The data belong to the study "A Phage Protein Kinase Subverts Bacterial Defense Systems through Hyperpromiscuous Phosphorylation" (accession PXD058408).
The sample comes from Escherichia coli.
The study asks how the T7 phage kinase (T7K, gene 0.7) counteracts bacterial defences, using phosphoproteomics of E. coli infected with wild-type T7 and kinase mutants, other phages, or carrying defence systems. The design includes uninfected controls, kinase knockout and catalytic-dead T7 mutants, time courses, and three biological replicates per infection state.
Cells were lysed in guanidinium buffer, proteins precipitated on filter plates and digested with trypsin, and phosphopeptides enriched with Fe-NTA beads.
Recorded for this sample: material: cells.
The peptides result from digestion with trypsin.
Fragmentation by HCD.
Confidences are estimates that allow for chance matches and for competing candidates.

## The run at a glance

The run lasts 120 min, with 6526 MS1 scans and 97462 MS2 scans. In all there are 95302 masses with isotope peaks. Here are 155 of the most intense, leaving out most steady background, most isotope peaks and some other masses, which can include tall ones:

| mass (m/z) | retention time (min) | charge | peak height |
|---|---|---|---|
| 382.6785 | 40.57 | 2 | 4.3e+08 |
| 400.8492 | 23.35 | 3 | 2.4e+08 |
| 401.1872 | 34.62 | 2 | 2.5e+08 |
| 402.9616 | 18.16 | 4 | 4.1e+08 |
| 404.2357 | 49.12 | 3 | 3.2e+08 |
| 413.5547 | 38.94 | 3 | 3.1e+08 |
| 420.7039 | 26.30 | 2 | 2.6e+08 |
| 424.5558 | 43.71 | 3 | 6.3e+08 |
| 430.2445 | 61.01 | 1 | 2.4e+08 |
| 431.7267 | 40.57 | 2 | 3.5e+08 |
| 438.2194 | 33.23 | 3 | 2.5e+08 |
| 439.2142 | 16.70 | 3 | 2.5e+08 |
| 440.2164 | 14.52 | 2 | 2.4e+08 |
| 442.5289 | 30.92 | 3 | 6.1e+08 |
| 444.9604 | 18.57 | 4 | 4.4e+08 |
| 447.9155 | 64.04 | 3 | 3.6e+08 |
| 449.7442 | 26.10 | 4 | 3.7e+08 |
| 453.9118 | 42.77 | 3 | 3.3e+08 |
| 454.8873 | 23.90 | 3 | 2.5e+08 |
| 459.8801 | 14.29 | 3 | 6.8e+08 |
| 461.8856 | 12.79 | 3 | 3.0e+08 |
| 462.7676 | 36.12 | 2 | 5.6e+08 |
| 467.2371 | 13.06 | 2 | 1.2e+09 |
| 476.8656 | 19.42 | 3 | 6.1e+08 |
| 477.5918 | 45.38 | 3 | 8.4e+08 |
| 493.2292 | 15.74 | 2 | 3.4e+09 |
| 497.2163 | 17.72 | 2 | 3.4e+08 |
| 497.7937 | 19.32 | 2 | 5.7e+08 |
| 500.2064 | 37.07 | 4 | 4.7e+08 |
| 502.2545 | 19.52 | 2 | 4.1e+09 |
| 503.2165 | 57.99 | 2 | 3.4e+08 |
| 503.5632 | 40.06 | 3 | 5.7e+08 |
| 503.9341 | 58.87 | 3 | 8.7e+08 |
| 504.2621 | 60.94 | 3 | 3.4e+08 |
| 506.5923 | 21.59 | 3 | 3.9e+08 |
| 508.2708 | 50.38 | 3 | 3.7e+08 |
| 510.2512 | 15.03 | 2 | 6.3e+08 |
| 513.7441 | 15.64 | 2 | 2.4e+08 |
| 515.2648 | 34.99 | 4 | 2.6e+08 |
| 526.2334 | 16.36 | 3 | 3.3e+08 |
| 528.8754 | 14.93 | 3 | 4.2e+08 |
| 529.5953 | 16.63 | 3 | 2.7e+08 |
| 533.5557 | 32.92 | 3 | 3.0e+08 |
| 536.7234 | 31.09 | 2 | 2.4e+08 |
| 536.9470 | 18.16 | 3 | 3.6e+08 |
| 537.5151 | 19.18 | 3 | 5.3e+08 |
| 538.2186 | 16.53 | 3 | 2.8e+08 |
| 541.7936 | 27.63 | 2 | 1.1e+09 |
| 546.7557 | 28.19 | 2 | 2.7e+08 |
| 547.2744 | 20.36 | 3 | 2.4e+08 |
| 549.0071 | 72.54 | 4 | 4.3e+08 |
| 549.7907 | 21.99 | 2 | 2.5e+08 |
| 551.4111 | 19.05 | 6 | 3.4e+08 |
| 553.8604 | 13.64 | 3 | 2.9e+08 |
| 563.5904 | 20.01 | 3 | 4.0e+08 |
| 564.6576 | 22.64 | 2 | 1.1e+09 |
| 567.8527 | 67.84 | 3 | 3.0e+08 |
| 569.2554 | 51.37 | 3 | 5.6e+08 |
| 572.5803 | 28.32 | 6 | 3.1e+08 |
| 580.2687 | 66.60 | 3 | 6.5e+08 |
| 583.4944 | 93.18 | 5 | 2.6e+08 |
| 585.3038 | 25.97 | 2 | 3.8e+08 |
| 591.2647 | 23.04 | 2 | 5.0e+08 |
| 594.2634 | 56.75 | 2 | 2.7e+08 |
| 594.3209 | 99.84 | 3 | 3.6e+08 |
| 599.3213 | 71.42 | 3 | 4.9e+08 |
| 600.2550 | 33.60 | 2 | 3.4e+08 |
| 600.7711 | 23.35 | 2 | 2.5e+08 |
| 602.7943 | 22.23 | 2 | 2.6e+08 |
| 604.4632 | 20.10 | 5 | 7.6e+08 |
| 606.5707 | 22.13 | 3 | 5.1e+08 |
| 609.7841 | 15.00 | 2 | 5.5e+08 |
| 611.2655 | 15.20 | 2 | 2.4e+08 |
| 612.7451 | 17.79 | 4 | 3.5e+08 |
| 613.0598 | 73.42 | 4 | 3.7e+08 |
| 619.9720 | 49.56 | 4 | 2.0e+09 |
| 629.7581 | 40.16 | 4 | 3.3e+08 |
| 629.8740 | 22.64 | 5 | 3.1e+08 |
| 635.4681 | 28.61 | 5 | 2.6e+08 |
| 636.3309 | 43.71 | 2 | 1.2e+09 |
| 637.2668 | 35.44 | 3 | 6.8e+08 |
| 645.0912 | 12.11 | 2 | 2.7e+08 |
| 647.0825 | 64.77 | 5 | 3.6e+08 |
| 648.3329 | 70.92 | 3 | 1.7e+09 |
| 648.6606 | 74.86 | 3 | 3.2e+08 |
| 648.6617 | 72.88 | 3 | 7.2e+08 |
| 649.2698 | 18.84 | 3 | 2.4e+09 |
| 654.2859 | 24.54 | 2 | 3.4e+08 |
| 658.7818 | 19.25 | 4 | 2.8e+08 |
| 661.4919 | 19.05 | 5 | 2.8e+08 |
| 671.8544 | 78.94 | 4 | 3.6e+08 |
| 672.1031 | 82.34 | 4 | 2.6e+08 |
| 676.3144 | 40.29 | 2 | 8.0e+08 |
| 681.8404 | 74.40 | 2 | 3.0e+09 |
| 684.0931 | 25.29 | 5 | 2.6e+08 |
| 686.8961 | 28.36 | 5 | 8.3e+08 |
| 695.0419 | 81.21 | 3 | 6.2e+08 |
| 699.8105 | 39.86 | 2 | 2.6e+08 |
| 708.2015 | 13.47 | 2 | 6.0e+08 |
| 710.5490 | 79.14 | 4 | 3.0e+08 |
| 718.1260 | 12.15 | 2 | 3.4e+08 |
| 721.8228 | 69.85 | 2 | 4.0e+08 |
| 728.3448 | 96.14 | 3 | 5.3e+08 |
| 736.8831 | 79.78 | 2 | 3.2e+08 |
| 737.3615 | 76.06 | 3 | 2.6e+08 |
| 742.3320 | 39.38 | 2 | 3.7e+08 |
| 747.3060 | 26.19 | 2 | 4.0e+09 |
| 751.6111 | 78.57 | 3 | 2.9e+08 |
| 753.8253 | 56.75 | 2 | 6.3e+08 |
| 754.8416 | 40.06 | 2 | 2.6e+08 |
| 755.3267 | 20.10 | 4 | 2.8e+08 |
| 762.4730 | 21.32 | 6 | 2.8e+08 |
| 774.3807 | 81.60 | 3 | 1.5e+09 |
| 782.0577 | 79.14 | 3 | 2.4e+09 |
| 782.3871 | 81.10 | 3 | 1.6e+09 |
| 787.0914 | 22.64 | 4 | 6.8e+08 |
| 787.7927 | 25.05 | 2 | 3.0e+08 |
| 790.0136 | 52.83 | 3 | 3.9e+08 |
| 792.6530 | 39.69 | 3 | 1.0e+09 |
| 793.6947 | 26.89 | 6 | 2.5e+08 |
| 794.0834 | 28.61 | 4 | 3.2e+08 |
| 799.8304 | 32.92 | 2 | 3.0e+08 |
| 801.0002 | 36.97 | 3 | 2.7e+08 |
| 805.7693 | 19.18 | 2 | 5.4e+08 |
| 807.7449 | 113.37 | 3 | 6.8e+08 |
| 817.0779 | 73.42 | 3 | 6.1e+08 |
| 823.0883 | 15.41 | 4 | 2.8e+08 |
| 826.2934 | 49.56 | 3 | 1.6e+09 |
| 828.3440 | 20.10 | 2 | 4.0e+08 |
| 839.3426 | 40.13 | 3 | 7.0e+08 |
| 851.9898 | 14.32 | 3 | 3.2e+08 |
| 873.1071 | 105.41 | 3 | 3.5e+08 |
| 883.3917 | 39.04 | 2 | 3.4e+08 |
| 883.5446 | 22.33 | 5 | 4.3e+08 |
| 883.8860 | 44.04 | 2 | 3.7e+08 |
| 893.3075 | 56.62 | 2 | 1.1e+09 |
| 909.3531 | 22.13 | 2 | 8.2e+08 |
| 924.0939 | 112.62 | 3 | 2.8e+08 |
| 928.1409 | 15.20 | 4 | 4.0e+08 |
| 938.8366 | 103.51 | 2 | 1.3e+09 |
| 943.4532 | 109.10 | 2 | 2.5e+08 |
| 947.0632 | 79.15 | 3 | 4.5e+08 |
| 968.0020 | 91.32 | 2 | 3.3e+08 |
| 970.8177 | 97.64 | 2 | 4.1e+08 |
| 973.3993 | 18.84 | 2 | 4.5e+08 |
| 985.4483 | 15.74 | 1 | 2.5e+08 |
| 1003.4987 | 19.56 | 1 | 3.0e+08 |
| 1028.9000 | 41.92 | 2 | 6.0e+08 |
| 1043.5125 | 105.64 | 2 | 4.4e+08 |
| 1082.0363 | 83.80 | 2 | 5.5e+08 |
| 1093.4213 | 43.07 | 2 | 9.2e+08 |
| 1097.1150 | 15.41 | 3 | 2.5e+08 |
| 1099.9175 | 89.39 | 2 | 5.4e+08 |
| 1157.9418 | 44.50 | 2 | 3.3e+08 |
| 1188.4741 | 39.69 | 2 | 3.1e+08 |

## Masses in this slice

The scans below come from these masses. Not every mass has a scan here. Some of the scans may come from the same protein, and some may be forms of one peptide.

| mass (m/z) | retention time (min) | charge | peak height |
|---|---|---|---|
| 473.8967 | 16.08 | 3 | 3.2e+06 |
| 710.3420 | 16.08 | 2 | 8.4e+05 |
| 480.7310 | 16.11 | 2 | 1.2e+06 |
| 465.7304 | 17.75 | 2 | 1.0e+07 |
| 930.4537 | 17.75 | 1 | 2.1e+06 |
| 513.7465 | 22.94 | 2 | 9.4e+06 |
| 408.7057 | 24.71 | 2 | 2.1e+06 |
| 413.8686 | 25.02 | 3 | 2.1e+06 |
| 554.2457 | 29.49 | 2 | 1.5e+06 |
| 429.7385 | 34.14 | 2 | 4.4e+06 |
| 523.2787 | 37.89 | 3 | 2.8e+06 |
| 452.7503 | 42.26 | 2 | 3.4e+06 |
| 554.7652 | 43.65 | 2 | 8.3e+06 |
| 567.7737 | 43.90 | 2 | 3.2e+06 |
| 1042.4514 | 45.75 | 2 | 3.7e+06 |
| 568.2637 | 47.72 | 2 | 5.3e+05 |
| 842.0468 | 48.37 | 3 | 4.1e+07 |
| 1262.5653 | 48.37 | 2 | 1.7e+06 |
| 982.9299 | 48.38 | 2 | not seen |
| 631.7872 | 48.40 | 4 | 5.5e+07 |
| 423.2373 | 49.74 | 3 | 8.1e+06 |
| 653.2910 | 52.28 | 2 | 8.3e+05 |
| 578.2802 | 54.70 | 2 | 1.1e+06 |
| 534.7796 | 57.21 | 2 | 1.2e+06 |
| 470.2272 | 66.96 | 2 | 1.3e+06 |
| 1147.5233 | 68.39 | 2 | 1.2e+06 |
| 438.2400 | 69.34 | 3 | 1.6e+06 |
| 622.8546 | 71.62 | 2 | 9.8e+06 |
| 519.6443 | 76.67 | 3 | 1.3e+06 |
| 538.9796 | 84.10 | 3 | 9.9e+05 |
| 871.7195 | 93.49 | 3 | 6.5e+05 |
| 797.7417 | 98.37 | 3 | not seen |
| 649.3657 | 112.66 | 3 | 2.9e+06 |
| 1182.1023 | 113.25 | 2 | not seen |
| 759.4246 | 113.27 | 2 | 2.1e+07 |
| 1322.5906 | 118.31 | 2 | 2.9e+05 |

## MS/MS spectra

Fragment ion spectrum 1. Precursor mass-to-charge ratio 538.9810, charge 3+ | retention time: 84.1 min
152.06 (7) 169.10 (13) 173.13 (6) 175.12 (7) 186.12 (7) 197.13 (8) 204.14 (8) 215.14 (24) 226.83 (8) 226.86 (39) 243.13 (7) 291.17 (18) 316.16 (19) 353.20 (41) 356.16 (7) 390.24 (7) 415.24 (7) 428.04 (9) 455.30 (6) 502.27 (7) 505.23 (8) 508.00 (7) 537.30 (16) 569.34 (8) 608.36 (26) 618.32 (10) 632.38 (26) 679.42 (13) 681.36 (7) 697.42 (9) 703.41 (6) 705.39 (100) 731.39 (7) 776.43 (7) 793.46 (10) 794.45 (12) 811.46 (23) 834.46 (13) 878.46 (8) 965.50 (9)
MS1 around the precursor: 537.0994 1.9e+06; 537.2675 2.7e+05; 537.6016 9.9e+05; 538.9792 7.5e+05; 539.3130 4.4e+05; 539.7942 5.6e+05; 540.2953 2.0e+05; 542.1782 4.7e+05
Ranked matches: {"EIKIAAANVPAFVSGK": "99%"}
Annotation: 169.10 [internal PA]; 186.12 [y2-H2O]; 197.13 [internal VP]; 204.14 [y2]; 215.14 [a2]; 243.13 [b2]; 291.17 [y3]; 316.16 [internal PAF]; 353.20 [y7++]; 390.24 [y4]; 537.30 [y5]; 679.42 [b7-H2O]; 697.42 [b7]; 705.39 [y7]; 793.46 [b8-H2O]; 794.45 [b8-NH3]; 811.46 [b8]
Likely also present: ISFLIDADGK, charge 2, m/z 539.79; its peaks: 505.23 [y5]; 731.39 [y7]; 878.46 [y8]; 965.50 [y9]

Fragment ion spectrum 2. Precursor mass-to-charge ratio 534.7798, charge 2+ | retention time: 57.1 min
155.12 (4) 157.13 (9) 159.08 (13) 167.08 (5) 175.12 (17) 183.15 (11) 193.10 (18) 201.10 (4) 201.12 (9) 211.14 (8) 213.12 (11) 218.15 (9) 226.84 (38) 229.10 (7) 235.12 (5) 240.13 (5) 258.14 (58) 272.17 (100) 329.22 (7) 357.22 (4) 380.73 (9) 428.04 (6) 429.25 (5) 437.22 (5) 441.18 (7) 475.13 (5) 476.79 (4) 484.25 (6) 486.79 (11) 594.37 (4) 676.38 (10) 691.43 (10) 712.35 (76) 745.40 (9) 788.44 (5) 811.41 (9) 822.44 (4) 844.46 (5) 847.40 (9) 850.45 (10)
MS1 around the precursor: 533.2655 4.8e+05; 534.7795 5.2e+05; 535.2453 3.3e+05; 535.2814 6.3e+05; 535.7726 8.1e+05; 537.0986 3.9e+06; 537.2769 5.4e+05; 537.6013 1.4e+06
Ranked matches: {"TGVVPMPDPR": "99%"}
Annotation: 159.08 [b2]; 175.12 [y1]; 201.10 [internal PM-CO]; 229.10 [internal PM]; 240.13 [b3-H2O]; 258.14 [b3]; 272.17 [y2]; 441.18 [internal PMPD]; 484.25 [y4]; 712.35 [y6]; 811.41 [y7]

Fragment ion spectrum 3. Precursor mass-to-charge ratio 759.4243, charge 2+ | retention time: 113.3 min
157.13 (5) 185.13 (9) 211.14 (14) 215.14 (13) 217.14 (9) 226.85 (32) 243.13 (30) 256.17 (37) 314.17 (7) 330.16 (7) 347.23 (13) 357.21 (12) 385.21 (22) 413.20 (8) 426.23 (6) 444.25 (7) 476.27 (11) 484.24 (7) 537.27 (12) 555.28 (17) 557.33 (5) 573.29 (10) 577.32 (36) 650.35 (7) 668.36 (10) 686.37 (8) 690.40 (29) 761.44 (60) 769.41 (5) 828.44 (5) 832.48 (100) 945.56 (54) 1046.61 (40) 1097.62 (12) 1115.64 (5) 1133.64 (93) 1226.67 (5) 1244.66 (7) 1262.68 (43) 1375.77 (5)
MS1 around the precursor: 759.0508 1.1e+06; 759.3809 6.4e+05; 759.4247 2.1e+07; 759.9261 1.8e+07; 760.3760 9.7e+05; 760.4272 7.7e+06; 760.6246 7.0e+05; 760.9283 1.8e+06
Ranked matches: {"AALESTLAAITESLK": "99%"}
Annotation: 157.13 [internal AL-CO]; 185.13 [internal AL]; 215.14 [internal TL]; 243.13 [internal LE]; 256.17 [b3]; 314.17 [internal ALE]; 330.16 [internal LES]; 347.23 [y3]; 357.21 [a4]; 385.21 [b4]; 476.27 [y4]; 555.28 [b6-H2O]; 573.29 [b6]; 577.32 [y5]; 668.36 [b7-H2O]; 686.37 [b7]; 690.40 [y6]; 761.44 [y7]; 828.44 [b9]; 832.48 [y8]; 945.56 [y9]; 1046.61 [y10]; 1115.64 [y11-H2O]; 1133.64 [y11]; 1262.68 [y12]; 1375.77 [y13]

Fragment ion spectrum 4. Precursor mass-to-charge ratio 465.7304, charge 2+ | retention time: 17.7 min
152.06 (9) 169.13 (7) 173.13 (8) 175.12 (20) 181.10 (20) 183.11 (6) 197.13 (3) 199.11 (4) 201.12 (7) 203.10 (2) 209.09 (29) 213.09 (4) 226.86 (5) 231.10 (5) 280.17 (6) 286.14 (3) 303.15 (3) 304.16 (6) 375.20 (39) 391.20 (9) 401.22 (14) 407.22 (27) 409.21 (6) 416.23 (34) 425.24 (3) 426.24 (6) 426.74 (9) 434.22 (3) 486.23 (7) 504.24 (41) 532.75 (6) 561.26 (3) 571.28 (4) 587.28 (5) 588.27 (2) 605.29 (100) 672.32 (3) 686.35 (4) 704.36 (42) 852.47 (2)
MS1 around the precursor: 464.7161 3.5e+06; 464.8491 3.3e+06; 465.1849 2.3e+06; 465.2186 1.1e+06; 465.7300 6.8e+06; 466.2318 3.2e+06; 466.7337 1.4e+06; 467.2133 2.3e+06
Ranked matches: {"EPVTEAER": "99%"}
Annotation: 169.13 [internal PV-CO]; 173.13 [internal VT-CO]; 175.12 [y1]; 183.11 [internal VT-H2O]; 197.13 [internal PV]; 199.11 [a2]; 201.12 [internal VT]; 203.10 [internal TE-CO]; 209.09 [b2-H2O]; 213.09 [internal TE-H2O]; 231.10 [internal TE]; 303.15 [y5++]; 304.16 [y2]; 375.20 [y3]; 409.21 [b4-H2O]; 486.23 [y4-H2O]; 504.24 [y4]; 587.28 [y5-H2O]; 588.27 [y5-NH3]; 605.29 [y5]; 686.35 [y6-H2O]; 704.36 [y6]

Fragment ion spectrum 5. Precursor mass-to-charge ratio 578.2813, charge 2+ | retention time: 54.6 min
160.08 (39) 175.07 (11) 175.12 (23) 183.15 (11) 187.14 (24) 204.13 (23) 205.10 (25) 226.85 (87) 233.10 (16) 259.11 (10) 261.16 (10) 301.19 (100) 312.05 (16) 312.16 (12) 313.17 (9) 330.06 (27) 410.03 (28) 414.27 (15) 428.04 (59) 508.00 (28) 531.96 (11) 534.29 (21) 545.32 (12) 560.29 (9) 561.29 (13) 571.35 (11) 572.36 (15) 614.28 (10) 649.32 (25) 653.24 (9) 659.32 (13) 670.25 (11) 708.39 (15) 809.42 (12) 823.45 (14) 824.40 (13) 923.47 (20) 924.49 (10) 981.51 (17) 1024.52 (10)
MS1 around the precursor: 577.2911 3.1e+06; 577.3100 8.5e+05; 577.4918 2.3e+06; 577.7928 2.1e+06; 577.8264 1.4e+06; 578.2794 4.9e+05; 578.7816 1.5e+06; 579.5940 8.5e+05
Ranked matches: {"MTNTYMLPGK": "99%"}
Annotation: 204.13 [y2]; 205.10 [a2]; 233.10 [b2]; 301.19 [y3]; 414.27 [y4]; 545.32 [y5]; 708.39 [y6]; 809.42 [y7]; 923.47 [y8]; 1024.52 [y9]

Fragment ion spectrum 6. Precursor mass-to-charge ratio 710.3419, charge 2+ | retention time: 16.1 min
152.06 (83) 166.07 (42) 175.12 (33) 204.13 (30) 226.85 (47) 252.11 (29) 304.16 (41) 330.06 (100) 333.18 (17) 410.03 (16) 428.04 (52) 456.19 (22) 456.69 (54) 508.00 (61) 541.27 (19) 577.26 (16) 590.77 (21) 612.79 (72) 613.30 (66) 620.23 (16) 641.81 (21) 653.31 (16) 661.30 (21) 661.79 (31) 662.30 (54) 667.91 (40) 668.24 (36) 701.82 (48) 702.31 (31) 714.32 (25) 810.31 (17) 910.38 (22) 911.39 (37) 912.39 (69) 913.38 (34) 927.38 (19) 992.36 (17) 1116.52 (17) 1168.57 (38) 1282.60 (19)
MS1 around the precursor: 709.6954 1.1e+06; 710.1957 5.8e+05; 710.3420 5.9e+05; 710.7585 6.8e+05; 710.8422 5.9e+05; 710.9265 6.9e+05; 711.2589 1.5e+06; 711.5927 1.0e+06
Ranked matches: {"HNGGQVIHSADER": "99%"}
Annotation: 175.12 [y1]; 252.11 [b2]; 304.16 [y2]; 577.26 [y5]; 641.81 [y12++]; 701.82 [parent-NH3++]; 714.32 [y6]; 1116.52 [b11]; 1168.57 [y11]; 1282.60 [y12]

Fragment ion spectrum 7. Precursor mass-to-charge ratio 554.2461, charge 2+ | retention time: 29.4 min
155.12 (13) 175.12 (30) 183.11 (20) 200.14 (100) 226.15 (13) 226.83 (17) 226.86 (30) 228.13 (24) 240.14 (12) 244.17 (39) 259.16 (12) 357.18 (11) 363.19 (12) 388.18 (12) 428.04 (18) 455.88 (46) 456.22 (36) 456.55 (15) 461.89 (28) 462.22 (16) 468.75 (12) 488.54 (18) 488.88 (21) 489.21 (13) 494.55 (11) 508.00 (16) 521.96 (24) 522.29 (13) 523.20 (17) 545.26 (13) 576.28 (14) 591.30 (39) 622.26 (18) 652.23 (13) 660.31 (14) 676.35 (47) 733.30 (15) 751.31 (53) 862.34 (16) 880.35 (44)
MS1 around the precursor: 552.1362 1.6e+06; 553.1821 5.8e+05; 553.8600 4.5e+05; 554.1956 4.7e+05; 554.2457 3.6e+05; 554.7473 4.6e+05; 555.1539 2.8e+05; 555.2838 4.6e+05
Ranked matches: {"NLEVC[+305.0682]PK": "90%"}
Annotation: 200.14 [a2]; 226.15 [y2-H2O]; 228.13 [b2]; 244.17 [y2]; 357.18 [b3]; 733.30 [y4-H2O]; 751.31 [y4]; 862.34 [y5-H2O]; 880.35 [y5]

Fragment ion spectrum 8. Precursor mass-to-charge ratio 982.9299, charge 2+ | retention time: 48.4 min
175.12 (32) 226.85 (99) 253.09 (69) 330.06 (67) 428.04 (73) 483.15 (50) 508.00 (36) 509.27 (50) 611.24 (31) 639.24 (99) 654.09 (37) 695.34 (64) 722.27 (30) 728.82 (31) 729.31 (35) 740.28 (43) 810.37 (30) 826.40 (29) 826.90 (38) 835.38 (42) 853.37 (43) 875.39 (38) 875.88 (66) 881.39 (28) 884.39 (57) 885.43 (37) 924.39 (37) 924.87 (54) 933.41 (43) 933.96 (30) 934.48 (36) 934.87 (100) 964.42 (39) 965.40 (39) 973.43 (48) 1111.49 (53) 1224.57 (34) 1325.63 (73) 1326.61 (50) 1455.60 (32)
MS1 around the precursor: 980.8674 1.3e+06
Ranked matches: {"HDDDGVTIETADGEYQAK picked at isotope +1": "99%"}
Annotation: 253.09 [b2]; 483.15 [b4]; 509.27 [y4]; 611.24 [a6]; 639.24 [b6]; 695.34 [y6]; 722.27 [b7-H2O]; 740.28 [b7]; 810.37 [y7]; 853.37 [b8]; 881.39 [y8]; 973.43 [parent-H2O++]; 1111.49 [y10]; 1224.57 [y11]; 1325.63 [y12]; 1455.60 [b14]

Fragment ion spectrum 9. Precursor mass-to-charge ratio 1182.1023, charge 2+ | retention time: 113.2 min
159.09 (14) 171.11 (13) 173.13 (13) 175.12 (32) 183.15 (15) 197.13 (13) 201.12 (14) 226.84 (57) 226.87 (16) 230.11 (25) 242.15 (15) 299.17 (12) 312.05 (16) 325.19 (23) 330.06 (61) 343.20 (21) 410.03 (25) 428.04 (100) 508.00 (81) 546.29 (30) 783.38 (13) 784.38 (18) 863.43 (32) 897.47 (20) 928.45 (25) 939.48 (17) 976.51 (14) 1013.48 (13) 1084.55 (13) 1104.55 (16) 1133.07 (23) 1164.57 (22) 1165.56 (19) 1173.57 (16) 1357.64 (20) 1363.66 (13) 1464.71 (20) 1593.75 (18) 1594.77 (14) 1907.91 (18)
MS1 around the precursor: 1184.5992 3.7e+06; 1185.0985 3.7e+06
Ranked matches: {"GATLIGSGIETMQQISMVGNDLK": "90%"}
Annotation: 230.11 [b3]; 325.19 [b4-H2O]; 343.20 [b4]; 546.29 [y5]; 863.43 [y8]; 976.51 [y9]; 1104.55 [y10]; 1173.57 [parent-NH3++]; 1363.66 [y12]; 1464.71 [y13]; 1593.75 [y14]; 1907.91 [y18]

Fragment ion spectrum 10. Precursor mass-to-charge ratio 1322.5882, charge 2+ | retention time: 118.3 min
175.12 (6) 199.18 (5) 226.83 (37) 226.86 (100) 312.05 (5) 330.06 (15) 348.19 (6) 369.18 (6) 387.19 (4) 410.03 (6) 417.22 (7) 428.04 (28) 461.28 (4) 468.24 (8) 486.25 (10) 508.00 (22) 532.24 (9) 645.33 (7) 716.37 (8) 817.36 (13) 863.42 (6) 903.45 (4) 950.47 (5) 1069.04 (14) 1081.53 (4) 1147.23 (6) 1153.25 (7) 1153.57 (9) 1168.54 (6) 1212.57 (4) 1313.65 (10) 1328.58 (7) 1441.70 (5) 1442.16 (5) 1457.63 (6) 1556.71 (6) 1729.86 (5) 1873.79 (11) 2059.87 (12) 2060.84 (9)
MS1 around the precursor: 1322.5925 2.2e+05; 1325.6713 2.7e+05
Ranked matches: {"VAESVVSVDSDVEC[+57.0215]SMSFAIDNQR": "90%"}
Annotation: 175.12 [y1]; 369.18 [b4-H2O]; 387.19 [b4]; 417.22 [y3]; 468.24 [b5-H2O]; 486.25 [b5]; 532.24 [y4]; 645.33 [y5]; 716.37 [y6]; 950.47 [y8]; 1081.53 [y9]; 1168.54 [y10]; 1328.58 [y11]; 1457.63 [y12]; 1556.71 [y13]; 1873.79 [y16]; 2059.87 [y18]

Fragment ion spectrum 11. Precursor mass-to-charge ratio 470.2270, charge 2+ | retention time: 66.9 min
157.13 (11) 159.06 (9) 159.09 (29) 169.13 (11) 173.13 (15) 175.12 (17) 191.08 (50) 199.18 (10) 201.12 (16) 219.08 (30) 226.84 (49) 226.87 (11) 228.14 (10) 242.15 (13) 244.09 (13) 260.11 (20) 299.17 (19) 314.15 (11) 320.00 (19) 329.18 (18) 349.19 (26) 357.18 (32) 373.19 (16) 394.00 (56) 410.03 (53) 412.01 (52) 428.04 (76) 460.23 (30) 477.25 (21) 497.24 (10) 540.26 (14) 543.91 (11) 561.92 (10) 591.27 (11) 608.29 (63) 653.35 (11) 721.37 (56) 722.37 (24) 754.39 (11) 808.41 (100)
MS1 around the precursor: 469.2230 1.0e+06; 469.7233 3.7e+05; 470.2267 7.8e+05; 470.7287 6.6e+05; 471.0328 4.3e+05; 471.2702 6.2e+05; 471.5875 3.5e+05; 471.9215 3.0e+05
Ranked matches: {"MSLMQMAK": "99%"}
Annotation: 191.08 [a2]; 201.12 [y2-NH3]; 219.08 [b2]; 314.15 [b3-H2O]; 349.19 [y3]; 460.23 [y4-NH3]; 477.25 [y4]; 591.27 [b5]; 608.29 [y5]; 721.37 [y6]; 808.41 [y7]

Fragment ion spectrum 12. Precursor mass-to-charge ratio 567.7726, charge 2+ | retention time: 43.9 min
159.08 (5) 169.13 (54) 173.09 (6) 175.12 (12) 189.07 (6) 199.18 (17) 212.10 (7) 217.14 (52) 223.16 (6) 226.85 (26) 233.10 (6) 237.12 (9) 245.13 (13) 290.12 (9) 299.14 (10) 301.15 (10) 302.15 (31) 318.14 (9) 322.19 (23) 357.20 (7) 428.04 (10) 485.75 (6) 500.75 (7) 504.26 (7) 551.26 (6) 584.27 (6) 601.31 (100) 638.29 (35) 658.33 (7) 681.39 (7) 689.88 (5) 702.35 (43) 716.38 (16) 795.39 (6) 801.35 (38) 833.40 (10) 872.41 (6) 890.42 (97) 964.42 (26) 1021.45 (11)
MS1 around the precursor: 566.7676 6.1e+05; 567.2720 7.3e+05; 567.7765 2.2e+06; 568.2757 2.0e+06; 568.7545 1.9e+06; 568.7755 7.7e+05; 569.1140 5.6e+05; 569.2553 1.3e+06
Ranked matches: {"LMGMTPTGNGR": "99%"}
Annotation: 159.08 [internal TG]; 175.12 [y1]; 189.07 [internal MG]; 217.14 [a2]; 233.10 [internal MT]; 245.13 [b2]; 290.12 [internal GMT]; 301.15 [y6++]; 302.15 [b3]; 504.26 [y5]; 601.31 [y6]; 702.35 [y7]; 833.40 [y8]; 872.41 [y9-H2O]; 890.42 [y9]; 1021.45 [y10]

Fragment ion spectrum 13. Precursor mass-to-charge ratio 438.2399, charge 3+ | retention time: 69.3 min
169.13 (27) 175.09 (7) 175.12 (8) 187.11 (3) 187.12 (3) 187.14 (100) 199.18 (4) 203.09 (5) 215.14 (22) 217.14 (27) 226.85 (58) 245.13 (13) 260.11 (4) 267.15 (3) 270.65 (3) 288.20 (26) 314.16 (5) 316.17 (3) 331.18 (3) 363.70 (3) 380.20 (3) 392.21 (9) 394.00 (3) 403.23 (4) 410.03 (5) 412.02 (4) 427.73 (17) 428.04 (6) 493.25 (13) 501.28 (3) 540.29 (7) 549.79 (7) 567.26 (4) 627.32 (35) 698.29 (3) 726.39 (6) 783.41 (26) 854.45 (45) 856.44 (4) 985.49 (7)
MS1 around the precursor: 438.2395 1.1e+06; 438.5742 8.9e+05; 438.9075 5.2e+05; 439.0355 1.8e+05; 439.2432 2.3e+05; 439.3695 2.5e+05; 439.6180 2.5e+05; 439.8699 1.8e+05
Ranked matches: {"TLLMAGVSHDLR": "99%"}
Annotation: 175.09 [internal MA-CO]; 175.12 [y1]; 187.14 [a2]; 203.09 [internal MA]; 215.14 [b2]; 217.14 [internal LM-CO]; 245.13 [internal LM]; 260.11 [internal MAG]; 270.65 [y4++]; 288.20 [y2]; 314.16 [y5++]; 316.17 [internal LMA]; 363.70 [y6++]; 392.21 [y7++]; 403.23 [y3]; 427.73 [y8++]; 493.25 [y9++]; 540.29 [y4]; 549.79 [y10++]; 627.32 [y5]; 726.39 [y6]; 783.41 [y7]; 854.45 [y8]; 985.49 [y9]

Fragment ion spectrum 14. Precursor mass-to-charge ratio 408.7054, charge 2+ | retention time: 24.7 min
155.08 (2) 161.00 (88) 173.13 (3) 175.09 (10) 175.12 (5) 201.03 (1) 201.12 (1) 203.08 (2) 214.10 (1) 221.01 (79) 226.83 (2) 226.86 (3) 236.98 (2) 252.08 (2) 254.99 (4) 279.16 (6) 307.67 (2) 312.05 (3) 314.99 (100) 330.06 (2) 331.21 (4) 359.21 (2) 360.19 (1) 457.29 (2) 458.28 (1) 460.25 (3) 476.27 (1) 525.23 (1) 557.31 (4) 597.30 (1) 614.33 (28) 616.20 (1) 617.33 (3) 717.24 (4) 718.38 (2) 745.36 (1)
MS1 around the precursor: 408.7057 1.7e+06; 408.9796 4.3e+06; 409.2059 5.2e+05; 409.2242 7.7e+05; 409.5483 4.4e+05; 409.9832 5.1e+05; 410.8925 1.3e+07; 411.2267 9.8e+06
Ranked matches: {"AMKHSDK": "85%"}
Annotation: 175.09 [a2]; 203.08 [b2]; 307.67 [y5++]; 597.30 [y5-NH3]; 614.33 [y5]; 745.36 [y6]

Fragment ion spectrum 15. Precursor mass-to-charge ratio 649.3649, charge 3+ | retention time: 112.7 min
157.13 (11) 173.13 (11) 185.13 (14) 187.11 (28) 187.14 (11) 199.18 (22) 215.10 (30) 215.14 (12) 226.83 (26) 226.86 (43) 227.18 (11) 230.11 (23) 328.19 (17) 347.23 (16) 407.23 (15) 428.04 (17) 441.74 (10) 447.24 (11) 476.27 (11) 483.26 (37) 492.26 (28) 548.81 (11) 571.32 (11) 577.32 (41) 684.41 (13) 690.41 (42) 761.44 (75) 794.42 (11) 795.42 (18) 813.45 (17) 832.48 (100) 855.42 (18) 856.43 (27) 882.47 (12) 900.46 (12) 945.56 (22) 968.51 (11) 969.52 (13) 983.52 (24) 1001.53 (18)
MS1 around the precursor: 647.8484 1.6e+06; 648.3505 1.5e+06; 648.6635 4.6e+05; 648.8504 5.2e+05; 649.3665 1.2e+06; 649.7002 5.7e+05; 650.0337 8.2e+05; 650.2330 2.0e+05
Against scan 3, the neutral mass is about 428.24 Da heavier. The peaks in common include that scan's y3, y4, y5, y6, y7, y8 and y9. Shifted by that mass: that scan's b3 to 684.41 (b7 here), b4 to 813.45 (b8 here), b6 to 1001.53 (b10 here).
Ranked matches: {"TQAKAALESTLAAITESLK": "99%"}
Annotation: 157.13 [internal AL-CO]; 185.13 [internal AL]; 215.14 [internal TL]; 230.11 [b2]; 347.23 [y3]; 407.23 [b8++]; 441.74 [b9-H2O++]; 476.27 [y4]; 483.26 [b5-NH3]; 492.26 [b10-H2O++]; 548.81 [b11-H2O++]; 571.32 [b6]; 577.32 [y5]; 684.41 [b7]; 690.41 [y6]; 761.44 [y7]; 813.45 [b8]; 832.48 [y8]; 882.47 [b9-H2O]; 945.56 [y9]; 983.52 [b10-H2O]; 1001.53 [b10]

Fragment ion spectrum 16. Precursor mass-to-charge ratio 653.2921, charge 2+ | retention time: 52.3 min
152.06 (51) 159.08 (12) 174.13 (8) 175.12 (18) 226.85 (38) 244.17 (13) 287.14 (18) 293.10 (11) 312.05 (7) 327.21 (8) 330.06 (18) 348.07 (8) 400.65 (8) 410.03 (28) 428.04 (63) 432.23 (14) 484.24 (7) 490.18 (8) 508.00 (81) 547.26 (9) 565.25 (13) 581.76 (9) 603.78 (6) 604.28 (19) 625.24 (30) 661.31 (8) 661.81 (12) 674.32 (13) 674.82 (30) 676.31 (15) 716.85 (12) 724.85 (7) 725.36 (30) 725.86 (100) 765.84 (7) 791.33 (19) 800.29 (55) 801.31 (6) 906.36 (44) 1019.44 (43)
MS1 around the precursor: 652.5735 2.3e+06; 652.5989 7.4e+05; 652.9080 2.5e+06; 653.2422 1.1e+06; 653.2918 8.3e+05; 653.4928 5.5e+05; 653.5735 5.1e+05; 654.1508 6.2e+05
Ranked matches: {"TGQLDDEDWAR": "99%"}
Annotation: 159.08 [b2]; 175.12 [y1]; 287.14 [b3]; 432.23 [y3]; 547.26 [y4]; 565.25 [y9-H2O++]; 676.31 [y5]; 791.33 [y6]; 906.36 [y7]; 1019.44 [y8]

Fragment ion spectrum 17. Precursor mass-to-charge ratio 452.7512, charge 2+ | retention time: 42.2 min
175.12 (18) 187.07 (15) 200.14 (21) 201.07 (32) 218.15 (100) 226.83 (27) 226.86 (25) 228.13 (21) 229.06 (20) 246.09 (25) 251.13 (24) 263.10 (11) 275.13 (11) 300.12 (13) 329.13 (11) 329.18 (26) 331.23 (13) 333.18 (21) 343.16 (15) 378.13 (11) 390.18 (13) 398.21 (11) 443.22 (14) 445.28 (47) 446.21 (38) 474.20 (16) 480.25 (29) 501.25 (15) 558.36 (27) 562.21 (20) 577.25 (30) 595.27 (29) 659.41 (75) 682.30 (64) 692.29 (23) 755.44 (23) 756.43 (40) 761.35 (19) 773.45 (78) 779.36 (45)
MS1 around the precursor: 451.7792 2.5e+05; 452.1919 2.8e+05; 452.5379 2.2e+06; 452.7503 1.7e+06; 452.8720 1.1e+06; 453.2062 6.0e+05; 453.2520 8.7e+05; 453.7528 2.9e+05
Ranked matches: {"MNTINIAK": "99%"}
Annotation: 200.14 [y2-H2O]; 218.15 [y2]; 228.13 [internal IN]; 229.06 [b2-NH3]; 246.09 [b2]; 329.13 [b3-H2O]; 329.18 [internal NTI]; 331.23 [y3]; 443.22 [internal NTIN]; 445.28 [y4]; 558.36 [y5]; 659.41 [y6]; 755.44 [y7-H2O]; 756.43 [y7-NH3]; 773.45 [y7]

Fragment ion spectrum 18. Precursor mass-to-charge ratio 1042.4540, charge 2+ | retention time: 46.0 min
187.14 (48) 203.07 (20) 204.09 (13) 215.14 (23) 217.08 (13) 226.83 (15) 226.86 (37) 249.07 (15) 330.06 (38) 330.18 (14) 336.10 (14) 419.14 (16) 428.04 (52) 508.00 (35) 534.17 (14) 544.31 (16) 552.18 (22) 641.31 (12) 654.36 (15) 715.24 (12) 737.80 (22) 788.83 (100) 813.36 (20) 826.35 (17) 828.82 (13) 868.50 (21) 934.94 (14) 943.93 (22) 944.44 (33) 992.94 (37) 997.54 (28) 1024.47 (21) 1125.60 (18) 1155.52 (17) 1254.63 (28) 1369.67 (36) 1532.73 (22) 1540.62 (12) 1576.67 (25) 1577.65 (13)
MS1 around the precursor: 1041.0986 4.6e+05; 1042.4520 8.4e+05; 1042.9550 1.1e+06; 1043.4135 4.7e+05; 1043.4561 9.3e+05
Ranked matches: {"TLSGGKPQVEGAEDYTDSDD": "99%"}
Annotation: 187.14 [a2]; 215.14 [b2]; 249.07 [y2]; 330.18 [internal SGGK]; 336.10 [y3]; 419.14 [internal TDSD]; 534.17 [y5-H2O]; 544.31 [b6]; 552.18 [y5]; 715.24 [y6]; 868.50 [b9]; 997.54 [b10]; 1125.60 [b12]; 1254.63 [b13]; 1369.67 [b14]; 1532.73 [b15]; 1540.62 [y14]

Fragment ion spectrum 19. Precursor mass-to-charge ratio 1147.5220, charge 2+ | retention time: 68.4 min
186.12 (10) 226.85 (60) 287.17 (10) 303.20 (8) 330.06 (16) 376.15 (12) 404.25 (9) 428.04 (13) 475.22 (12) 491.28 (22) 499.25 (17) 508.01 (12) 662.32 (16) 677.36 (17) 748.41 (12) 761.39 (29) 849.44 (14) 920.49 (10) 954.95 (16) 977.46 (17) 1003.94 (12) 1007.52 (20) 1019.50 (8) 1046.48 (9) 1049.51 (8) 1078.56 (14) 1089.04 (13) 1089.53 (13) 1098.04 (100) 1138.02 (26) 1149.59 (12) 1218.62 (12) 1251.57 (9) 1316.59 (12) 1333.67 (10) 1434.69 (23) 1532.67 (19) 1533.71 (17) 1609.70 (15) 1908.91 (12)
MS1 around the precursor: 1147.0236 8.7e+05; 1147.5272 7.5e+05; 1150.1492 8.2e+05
Ranked matches: unidentified

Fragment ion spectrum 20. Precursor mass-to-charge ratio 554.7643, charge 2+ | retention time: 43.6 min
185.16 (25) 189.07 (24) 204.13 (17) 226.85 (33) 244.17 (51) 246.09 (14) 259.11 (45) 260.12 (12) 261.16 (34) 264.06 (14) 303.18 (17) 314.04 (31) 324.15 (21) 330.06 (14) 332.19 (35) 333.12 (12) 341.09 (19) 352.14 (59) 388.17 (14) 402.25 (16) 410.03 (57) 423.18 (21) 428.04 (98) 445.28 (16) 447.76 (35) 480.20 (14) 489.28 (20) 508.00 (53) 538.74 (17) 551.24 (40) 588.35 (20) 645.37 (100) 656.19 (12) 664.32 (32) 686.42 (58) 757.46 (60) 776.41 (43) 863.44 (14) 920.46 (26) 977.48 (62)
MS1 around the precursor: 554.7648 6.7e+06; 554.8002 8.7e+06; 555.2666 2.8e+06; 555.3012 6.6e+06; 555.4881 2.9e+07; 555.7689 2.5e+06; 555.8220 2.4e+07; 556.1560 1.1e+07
Ranked matches: {"MGGSMGSVVGAR": "99%"}
Annotation: 189.07 [b2]; 246.09 [b3]; 303.18 [y3]; 333.12 [b4]; 402.25 [y4]; 588.35 [y6]; 645.37 [y7]; 776.41 [y8]; 863.44 [y9]; 920.46 [y10]; 977.48 [y11]

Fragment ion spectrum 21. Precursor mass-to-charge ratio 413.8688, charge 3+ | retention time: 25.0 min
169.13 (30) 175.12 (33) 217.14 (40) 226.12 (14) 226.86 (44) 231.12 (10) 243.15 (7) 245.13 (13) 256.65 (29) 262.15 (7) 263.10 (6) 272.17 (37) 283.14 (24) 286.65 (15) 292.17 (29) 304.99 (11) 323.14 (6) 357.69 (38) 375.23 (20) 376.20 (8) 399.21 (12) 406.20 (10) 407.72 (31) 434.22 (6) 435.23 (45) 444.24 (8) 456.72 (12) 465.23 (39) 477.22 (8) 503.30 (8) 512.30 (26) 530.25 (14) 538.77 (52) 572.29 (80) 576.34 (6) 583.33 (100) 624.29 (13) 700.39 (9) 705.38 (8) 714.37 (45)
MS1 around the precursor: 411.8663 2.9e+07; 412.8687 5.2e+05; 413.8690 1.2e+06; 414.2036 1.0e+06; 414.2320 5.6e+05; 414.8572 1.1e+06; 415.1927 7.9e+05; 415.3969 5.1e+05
Ranked matches: {"YFDNKHYPR": "99%"}
Annotation: 175.12 [y1]; 243.15 [internal NK]; 263.10 [internal FD]; 272.17 [y2]; 283.14 [a2]; 286.65 [y4++]; 399.21 [y6-NH3++]; 407.72 [y6++]; 435.23 [y3]; 456.72 [y7-NH3++]; 465.23 [y7++]; 530.25 [y8-NH3++]; 538.77 [y8++]; 572.29 [y4]; 700.39 [y5]
Likely also present: IMAHLSR, charge 2, m/z 414.23; its peaks: 245.13 [b2]; 262.15 [y2]; 375.23 [y3]; 512.30 [y4]; 583.33 [y5]; 714.37 [y6]

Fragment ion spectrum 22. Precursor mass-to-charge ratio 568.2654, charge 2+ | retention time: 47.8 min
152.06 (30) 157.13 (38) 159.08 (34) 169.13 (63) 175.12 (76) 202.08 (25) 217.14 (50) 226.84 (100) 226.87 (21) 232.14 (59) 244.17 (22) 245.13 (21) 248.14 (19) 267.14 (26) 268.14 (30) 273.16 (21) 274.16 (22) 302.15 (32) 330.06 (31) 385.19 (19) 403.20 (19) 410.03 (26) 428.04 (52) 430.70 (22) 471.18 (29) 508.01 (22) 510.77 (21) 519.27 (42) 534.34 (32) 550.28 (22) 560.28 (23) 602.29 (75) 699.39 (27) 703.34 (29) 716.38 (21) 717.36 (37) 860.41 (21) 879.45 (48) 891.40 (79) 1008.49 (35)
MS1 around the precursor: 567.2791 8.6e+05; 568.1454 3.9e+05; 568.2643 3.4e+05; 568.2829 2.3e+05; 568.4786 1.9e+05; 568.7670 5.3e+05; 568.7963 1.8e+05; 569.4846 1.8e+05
Compared with scan 12, this peptide measures about 0.99 Da heavier. Shared peaks include scan 12's b2, b3 and y1. Shifted by that mass: scan 12's y6 to 602.29, y7 to 703.34, y9 to 891.40.
Ranked matches: {"LMGMTPTGN[+0.9840]GR": "95%"}
Annotation: 175.12 [y1]; 217.14 [a2]; 232.14 [y2]; 245.13 [b2]; 274.16 [a3]; 302.15 [b3]; 602.29 [y6]; 703.34 [y7]; 891.40 [y9]

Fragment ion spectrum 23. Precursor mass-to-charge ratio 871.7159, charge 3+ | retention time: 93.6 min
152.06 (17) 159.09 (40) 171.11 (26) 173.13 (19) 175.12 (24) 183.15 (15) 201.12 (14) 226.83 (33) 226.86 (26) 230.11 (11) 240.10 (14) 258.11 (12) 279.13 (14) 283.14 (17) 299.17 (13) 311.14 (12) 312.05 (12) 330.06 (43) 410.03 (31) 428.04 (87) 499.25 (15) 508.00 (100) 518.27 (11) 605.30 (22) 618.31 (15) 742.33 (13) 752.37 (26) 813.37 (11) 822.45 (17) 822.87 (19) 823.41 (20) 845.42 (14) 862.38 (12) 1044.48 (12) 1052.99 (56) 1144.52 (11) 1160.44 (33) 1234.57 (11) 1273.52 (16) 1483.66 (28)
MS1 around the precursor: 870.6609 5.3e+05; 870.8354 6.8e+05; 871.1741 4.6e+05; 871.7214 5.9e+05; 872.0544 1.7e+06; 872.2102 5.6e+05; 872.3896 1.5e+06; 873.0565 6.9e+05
Ranked matches: {"AVEQALEDNC[+57.0215]PLIC[+305.0682]FSASGGAR": "40%"}
Annotation: 171.11 [b2]; 175.12 [y1]; 499.25 [b5]; 518.27 [y6]; 605.30 [y7]; 742.33 [y12++]; 752.37 [y8]; 1160.44 [y9]; 1273.52 [y10]; 1483.66 [y12]

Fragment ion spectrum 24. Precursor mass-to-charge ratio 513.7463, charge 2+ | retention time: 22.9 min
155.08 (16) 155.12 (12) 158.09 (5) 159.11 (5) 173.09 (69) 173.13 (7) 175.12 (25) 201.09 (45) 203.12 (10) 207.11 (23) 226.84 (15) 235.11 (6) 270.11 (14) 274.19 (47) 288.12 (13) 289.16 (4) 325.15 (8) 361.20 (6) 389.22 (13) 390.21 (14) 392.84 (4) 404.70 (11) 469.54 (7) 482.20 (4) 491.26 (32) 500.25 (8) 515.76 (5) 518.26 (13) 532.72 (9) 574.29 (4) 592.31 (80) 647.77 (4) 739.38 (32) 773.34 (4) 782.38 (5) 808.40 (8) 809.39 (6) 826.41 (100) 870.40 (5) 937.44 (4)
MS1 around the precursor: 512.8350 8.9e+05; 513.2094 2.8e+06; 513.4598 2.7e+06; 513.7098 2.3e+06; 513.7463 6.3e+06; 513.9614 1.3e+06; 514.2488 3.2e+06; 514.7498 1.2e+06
Ranked matches: {"AESFTTTNR": "99%"}
Annotation: 158.09 [y1-NH3]; 173.09 [a2]; 175.12 [y1]; 201.09 [b2]; 207.11 [internal SF-CO]; 235.11 [internal SF]; 270.11 [b3-H2O]; 288.12 [b3]; 289.16 [y2]; 390.21 [y3]; 404.70 [y7-H2O++]; 491.26 [y4]; 574.29 [y5-H2O]; 592.31 [y5]; 739.38 [y6]; 808.40 [y7-H2O]; 826.41 [y7]; 937.44 [y8-H2O]

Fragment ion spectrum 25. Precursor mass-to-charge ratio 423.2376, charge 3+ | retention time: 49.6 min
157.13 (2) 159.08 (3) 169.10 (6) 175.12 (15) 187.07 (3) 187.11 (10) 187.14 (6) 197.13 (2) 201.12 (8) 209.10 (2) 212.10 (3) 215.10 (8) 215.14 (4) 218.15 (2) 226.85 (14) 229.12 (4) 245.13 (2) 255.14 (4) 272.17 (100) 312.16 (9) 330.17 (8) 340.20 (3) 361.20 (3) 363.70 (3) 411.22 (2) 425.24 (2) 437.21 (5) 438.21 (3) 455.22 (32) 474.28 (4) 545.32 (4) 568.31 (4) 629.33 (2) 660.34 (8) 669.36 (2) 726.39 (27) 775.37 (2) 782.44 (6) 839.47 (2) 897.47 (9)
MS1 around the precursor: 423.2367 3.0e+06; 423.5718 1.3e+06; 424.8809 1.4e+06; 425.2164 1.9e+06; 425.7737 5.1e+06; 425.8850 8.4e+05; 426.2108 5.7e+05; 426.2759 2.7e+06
Ranked matches: {"VDLTIPNKDPR": "99%"}
Annotation: 175.12 [y1]; 187.11 [a2]; 187.14 [internal LT-CO]; 197.13 [internal LT-H2O]; 201.12 [internal DL-CO]; 212.10 [internal PN]; 215.10 [b2]; 215.14 [internal LT]; 229.12 [internal DL]; 255.14 [y2-NH3]; 272.17 [y2]; 312.16 [internal DLT-H2O]; 330.17 [internal DLT]; 340.20 [internal PNK]; 363.70 [y6++]; 411.22 [b4-H2O]; 455.22 [internal PNKD]; 629.33 [y5]; 726.39 [y6]; 839.47 [y7]
Likely also present: ADDALWR, charge 2, m/z 423.71; its peaks: 187.07 [b2]; 361.20 [y2]; 474.28 [y3]; 545.32 [y4]; 660.34 [y5]; 775.37 [y6]

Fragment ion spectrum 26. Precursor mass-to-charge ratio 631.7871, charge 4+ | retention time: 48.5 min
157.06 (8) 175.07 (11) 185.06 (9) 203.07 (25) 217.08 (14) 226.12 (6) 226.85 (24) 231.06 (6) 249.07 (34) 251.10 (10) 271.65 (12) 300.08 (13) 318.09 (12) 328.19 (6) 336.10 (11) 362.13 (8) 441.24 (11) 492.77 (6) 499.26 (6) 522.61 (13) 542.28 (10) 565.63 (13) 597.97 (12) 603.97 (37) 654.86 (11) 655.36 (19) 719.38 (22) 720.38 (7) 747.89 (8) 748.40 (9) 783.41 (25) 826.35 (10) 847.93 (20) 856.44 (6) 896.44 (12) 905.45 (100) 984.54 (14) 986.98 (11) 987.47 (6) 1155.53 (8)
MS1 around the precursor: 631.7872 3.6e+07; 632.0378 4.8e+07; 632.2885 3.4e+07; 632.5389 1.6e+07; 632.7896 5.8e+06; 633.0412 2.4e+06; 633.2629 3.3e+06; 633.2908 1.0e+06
Against scan 18, this peptide measures about 440.23 Da heavier. The peaks in common include that scan's y2 and y3. Shifted by that mass: that scan's b2 to 655.36 (b5 here), b6 to 984.54 (b9 here).
Ranked matches: {"RFHTLSGGKPQVEGAEDYTDSDD": "99%"}
Annotation: 175.07 [internal DS-CO]; 185.06 [internal DS-H2O]; 203.07 [internal DS]; 217.08 [internal TD]; 226.12 [internal PQ]; 231.06 [y2-H2O]; 249.07 [y2]; 271.65 [b4++]; 318.09 [y3-H2O]; 328.19 [b5++]; 336.10 [y3]; 441.24 [b3]; 492.77 [b9++]; 499.26 [internal FHTL]; 522.61 [b15+++]; 542.28 [b4]; 565.63 [b16+++]; 603.97 [b17+++]; 654.86 [b12++]; 655.36 [b5]; 719.38 [b13++]; 747.89 [b14++]; 748.40 [b14++ iso1]; 783.41 [b15++]; 847.93 [b16++]; 856.44 [b8]; 896.44 [b17-H2O++]; 905.45 [b17++]; 984.54 [b9]; 986.98 [b18++]

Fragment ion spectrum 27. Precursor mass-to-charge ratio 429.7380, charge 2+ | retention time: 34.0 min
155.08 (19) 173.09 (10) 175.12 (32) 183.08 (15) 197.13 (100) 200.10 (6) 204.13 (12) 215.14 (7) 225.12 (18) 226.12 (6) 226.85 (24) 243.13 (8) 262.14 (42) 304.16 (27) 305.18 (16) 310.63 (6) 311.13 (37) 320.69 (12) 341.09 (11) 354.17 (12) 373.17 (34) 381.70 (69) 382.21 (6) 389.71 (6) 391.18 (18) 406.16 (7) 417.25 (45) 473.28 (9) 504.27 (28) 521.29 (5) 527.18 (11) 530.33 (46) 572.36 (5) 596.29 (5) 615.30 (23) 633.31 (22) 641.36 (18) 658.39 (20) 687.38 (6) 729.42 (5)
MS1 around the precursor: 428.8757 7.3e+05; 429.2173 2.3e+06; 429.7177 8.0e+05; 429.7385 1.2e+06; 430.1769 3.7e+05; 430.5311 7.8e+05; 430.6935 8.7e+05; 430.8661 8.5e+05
Ranked matches: {"EAQLLER": "99%"}
Annotation: 173.09 [a2]; 175.12 [y1]; 183.08 [b2-H2O]; 304.16 [y2]; 311.13 [b3-H2O]; 320.69 [y5-H2O++]; 417.25 [y3]; 530.33 [y4]; 641.36 [y5-NH3]; 658.39 [y5]; 729.42 [y6]

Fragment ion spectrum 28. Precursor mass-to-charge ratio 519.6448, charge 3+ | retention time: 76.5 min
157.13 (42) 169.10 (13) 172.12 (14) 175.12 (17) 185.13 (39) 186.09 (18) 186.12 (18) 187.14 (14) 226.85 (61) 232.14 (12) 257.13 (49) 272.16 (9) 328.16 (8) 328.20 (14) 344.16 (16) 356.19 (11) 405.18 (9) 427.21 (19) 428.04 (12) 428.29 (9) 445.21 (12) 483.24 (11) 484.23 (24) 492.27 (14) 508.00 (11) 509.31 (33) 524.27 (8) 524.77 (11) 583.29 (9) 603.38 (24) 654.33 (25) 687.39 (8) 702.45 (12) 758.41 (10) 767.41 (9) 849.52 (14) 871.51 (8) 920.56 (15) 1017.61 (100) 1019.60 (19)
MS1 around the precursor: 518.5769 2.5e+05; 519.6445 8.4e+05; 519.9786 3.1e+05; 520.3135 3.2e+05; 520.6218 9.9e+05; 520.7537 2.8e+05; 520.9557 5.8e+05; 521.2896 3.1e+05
Ranked matches: {"IAAANVPAFVSGKALK": "90%"}
Annotation: 157.13 [a2]; 185.13 [b2]; 257.13 [internal AAN]; 356.19 [internal AANV]; 509.31 [y10++]; 603.38 [y6]; 702.45 [y7]; 849.52 [y8]; 920.56 [y9]; 1017.61 [y10]

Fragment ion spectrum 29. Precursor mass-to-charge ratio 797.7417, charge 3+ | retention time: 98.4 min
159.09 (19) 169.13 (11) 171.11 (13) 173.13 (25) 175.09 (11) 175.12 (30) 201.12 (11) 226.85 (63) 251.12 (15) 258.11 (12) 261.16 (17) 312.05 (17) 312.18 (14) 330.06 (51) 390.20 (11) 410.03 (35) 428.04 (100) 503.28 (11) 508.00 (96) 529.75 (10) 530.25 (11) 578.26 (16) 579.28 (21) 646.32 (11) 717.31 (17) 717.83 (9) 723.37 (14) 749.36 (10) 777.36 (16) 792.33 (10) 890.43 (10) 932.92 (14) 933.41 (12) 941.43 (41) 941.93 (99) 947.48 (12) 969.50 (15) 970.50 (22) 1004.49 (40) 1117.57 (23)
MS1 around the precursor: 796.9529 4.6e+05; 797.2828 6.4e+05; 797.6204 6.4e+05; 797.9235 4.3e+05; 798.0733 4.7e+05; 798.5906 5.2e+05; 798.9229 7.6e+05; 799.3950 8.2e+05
Ranked matches: {"VPPHSIEAEQSVLGGLMLDNER": "90%"}
Annotation: 169.13 [a2]; 175.12 [y1]; 258.11 [y4-H2O++]; 579.28 [b11-H2O++]; 646.32 [y5]; 777.36 [y6]; 890.43 [y7]; 1004.49 [y9]; 1117.57 [y10]

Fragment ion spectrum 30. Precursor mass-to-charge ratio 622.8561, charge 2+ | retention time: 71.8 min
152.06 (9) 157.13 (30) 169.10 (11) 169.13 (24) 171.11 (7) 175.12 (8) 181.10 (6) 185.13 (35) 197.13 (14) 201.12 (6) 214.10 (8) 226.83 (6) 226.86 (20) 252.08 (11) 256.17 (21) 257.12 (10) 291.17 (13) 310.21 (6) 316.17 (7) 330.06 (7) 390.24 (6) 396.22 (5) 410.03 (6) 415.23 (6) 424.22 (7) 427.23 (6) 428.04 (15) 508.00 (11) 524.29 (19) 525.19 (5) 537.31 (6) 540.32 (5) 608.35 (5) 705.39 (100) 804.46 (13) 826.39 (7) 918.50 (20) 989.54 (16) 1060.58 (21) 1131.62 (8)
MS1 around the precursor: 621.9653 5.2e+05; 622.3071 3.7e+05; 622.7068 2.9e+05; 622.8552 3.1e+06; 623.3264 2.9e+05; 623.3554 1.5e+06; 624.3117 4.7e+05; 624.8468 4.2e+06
Relative to scan 28, the neutral mass is about 312.21 Da lighter. The peaks in common include scan 28's b2. Shifted by that mass: scan 28's y6 to 291.17 (y3 here), y7 to 390.24 (y4 here), y8 to 537.31 (y5 here), y10 to 705.39 (y7 here).
Ranked matches: {"IAAANVPAFVSGK": "99%"}
Annotation: 157.13 [a2]; 169.10 [internal PA]; 169.13 [internal VP-CO]; 185.13 [b2]; 197.13 [internal VP]; 256.17 [b3]; 257.12 [internal AAN]; 291.17 [y3]; 316.17 [internal PAF]; 390.24 [y4]; 415.23 [internal VPAF]; 424.22 [b5-NH3]; 537.31 [y5]; 540.32 [b6]; 705.39 [y7]; 804.46 [y8]; 918.50 [y9]; 989.54 [y10]; 1060.58 [y11]; 1131.62 [y12]

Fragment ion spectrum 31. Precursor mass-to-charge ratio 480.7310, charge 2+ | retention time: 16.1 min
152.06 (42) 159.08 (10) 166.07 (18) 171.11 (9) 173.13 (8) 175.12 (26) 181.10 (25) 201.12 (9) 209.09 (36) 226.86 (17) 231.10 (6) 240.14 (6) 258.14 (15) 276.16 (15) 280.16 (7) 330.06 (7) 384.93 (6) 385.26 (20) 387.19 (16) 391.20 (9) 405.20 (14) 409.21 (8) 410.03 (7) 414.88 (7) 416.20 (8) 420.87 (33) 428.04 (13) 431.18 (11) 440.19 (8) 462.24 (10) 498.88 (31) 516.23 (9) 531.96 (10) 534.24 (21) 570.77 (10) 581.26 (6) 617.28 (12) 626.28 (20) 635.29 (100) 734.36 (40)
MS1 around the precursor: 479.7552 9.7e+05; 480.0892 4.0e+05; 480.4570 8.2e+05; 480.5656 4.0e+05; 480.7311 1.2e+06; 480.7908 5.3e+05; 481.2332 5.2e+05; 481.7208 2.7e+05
Ranked matches: {"EPVTEEEK": "99%"}
Annotation: 173.13 [internal VT-CO]; 201.12 [internal VT]; 209.09 [b2-H2O]; 231.10 [internal TE]; 258.14 [y2-H2O]; 276.16 [y2]; 387.19 [y3-H2O]; 405.20 [y3]; 409.21 [b4-H2O]; 516.23 [y4-H2O]; 534.24 [y4]; 617.28 [y5-H2O]; 635.29 [y5]; 734.36 [y6]

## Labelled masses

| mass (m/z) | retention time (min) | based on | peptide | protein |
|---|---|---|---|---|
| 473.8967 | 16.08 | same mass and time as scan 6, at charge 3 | HNGGQVIHSADER | solA |
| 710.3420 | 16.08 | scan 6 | HNGGQVIHSADER | solA |
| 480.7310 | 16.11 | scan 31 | EPVTEEEK | maoP |
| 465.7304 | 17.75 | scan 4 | EPVTEAER | maoP |
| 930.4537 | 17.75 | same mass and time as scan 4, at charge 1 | EPVTEAER | maoP |
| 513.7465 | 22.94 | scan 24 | AESFTTTNR | maoP |
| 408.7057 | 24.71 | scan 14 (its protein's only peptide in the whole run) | AMKHSDK | yaeF (rests on one peptide) |
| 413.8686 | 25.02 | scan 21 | YFDNKHYPR | maoP |
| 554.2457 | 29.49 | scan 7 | NLEVC[+305.0682]PK | accD |
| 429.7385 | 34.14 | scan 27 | EAQLLER | maoP |
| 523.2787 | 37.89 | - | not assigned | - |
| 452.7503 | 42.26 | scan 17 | MNTINIAK | - |
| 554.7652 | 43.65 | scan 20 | MGGSMGSVVGAR | accD |
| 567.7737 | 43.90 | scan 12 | LMGMTPTGNGR | tldD |
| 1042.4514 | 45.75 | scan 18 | TLSGGKPQVEGAEDYTDSDD | maoP |
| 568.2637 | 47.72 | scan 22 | LMGMTPTGN[+0.9840]GR | tldD |
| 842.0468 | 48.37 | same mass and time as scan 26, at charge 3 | RFHTLSGGKPQVEGAEDYTDSDD | maoP |
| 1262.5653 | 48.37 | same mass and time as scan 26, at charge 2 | RFHTLSGGKPQVEGAEDYTDSDD | maoP |
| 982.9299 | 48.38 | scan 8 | HDDDGVTIETADGEYQAK picked at isotope +1 | solA |
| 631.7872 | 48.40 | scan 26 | RFHTLSGGKPQVEGAEDYTDSDD | maoP |
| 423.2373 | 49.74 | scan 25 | VDLTIPNKDPR | - |
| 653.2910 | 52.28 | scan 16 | TGQLDDEDWAR | dnaB |
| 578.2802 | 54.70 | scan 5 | MTNTYMLPGK | tldD |
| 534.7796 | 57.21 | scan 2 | TGVVPMPDPR | ychF |
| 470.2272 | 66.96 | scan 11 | MSLMQMAK | accD |
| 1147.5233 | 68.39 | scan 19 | not assigned | - |
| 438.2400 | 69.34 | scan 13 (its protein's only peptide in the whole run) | TLLMAGVSHDLR | envZ (rests on one peptide) |
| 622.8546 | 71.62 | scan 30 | IAAANVPAFVSGK | hupA |
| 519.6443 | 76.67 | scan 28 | IAAANVPAFVSGKALK | hupA |
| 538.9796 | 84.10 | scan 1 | EIKIAAANVPAFVSGK | hupA |
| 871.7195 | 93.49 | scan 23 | AVEQALEDNC[+57.0215]PLIC[+305.0682]FSASGGAR (only a guess) | accD, if the peptide is right |
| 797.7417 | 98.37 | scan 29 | VPPHSIEAEQSVLGGLMLDNER | dnaB |
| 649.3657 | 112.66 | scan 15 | TQAKAALESTLAAITESLK | hupA |
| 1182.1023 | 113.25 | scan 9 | GATLIGSGIETMQQISMVGNDLK | tldD |
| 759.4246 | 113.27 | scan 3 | AALESTLAAITESLK | hupA |
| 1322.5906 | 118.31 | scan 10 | VAESVVSVDSDVEC[+57.0215]SMSFAIDNQR | yceD |

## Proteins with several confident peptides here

- Scans 1, 3, 15, 28 and 30: 5 peptides of DNA-binding protein HU-alpha (hupA, P0ACF2). These scans cover residues 19-37 and 68-86 of its 90 residues.
- Scans 4, 18, 21, 24, 26, 27 and 31: 7 peptides of Macrodomain Ori protein (maoP, P0ADN4). These scans cover residues 2-19, 31-37, 51-58, 69-76 and 90-112 of its 112 residues.
- Scans 5, 9, 12 and 22: 3 peptides of Metalloprotease TldD (tldD, P0AGG8). These scans cover residues 341-351, 363-372 and 424-446 of its 481 residues.
- Scans 6 and 8: 2 peptides of N-methyl-L-tryptophan oxidase (solA, P58523). These scans cover residues 177-194 and 263-275 of its 372 residues.
- Scans 7, 11 and 20: 3 peptides of Acetyl-coenzyme A carboxylase carboxyl transferase subunit beta (accD, P0A9Q6). These scans cover residues 42-48, 130-141 and 172-179 of its 304 residues. Scan 23 may belong here too.
- Scans 16 and 29: 2 peptides of Replicative DNA helicase DnaB (dnaB, Q8X5V3). These scans cover residues 26-47 and 286-296 of its 471 residues.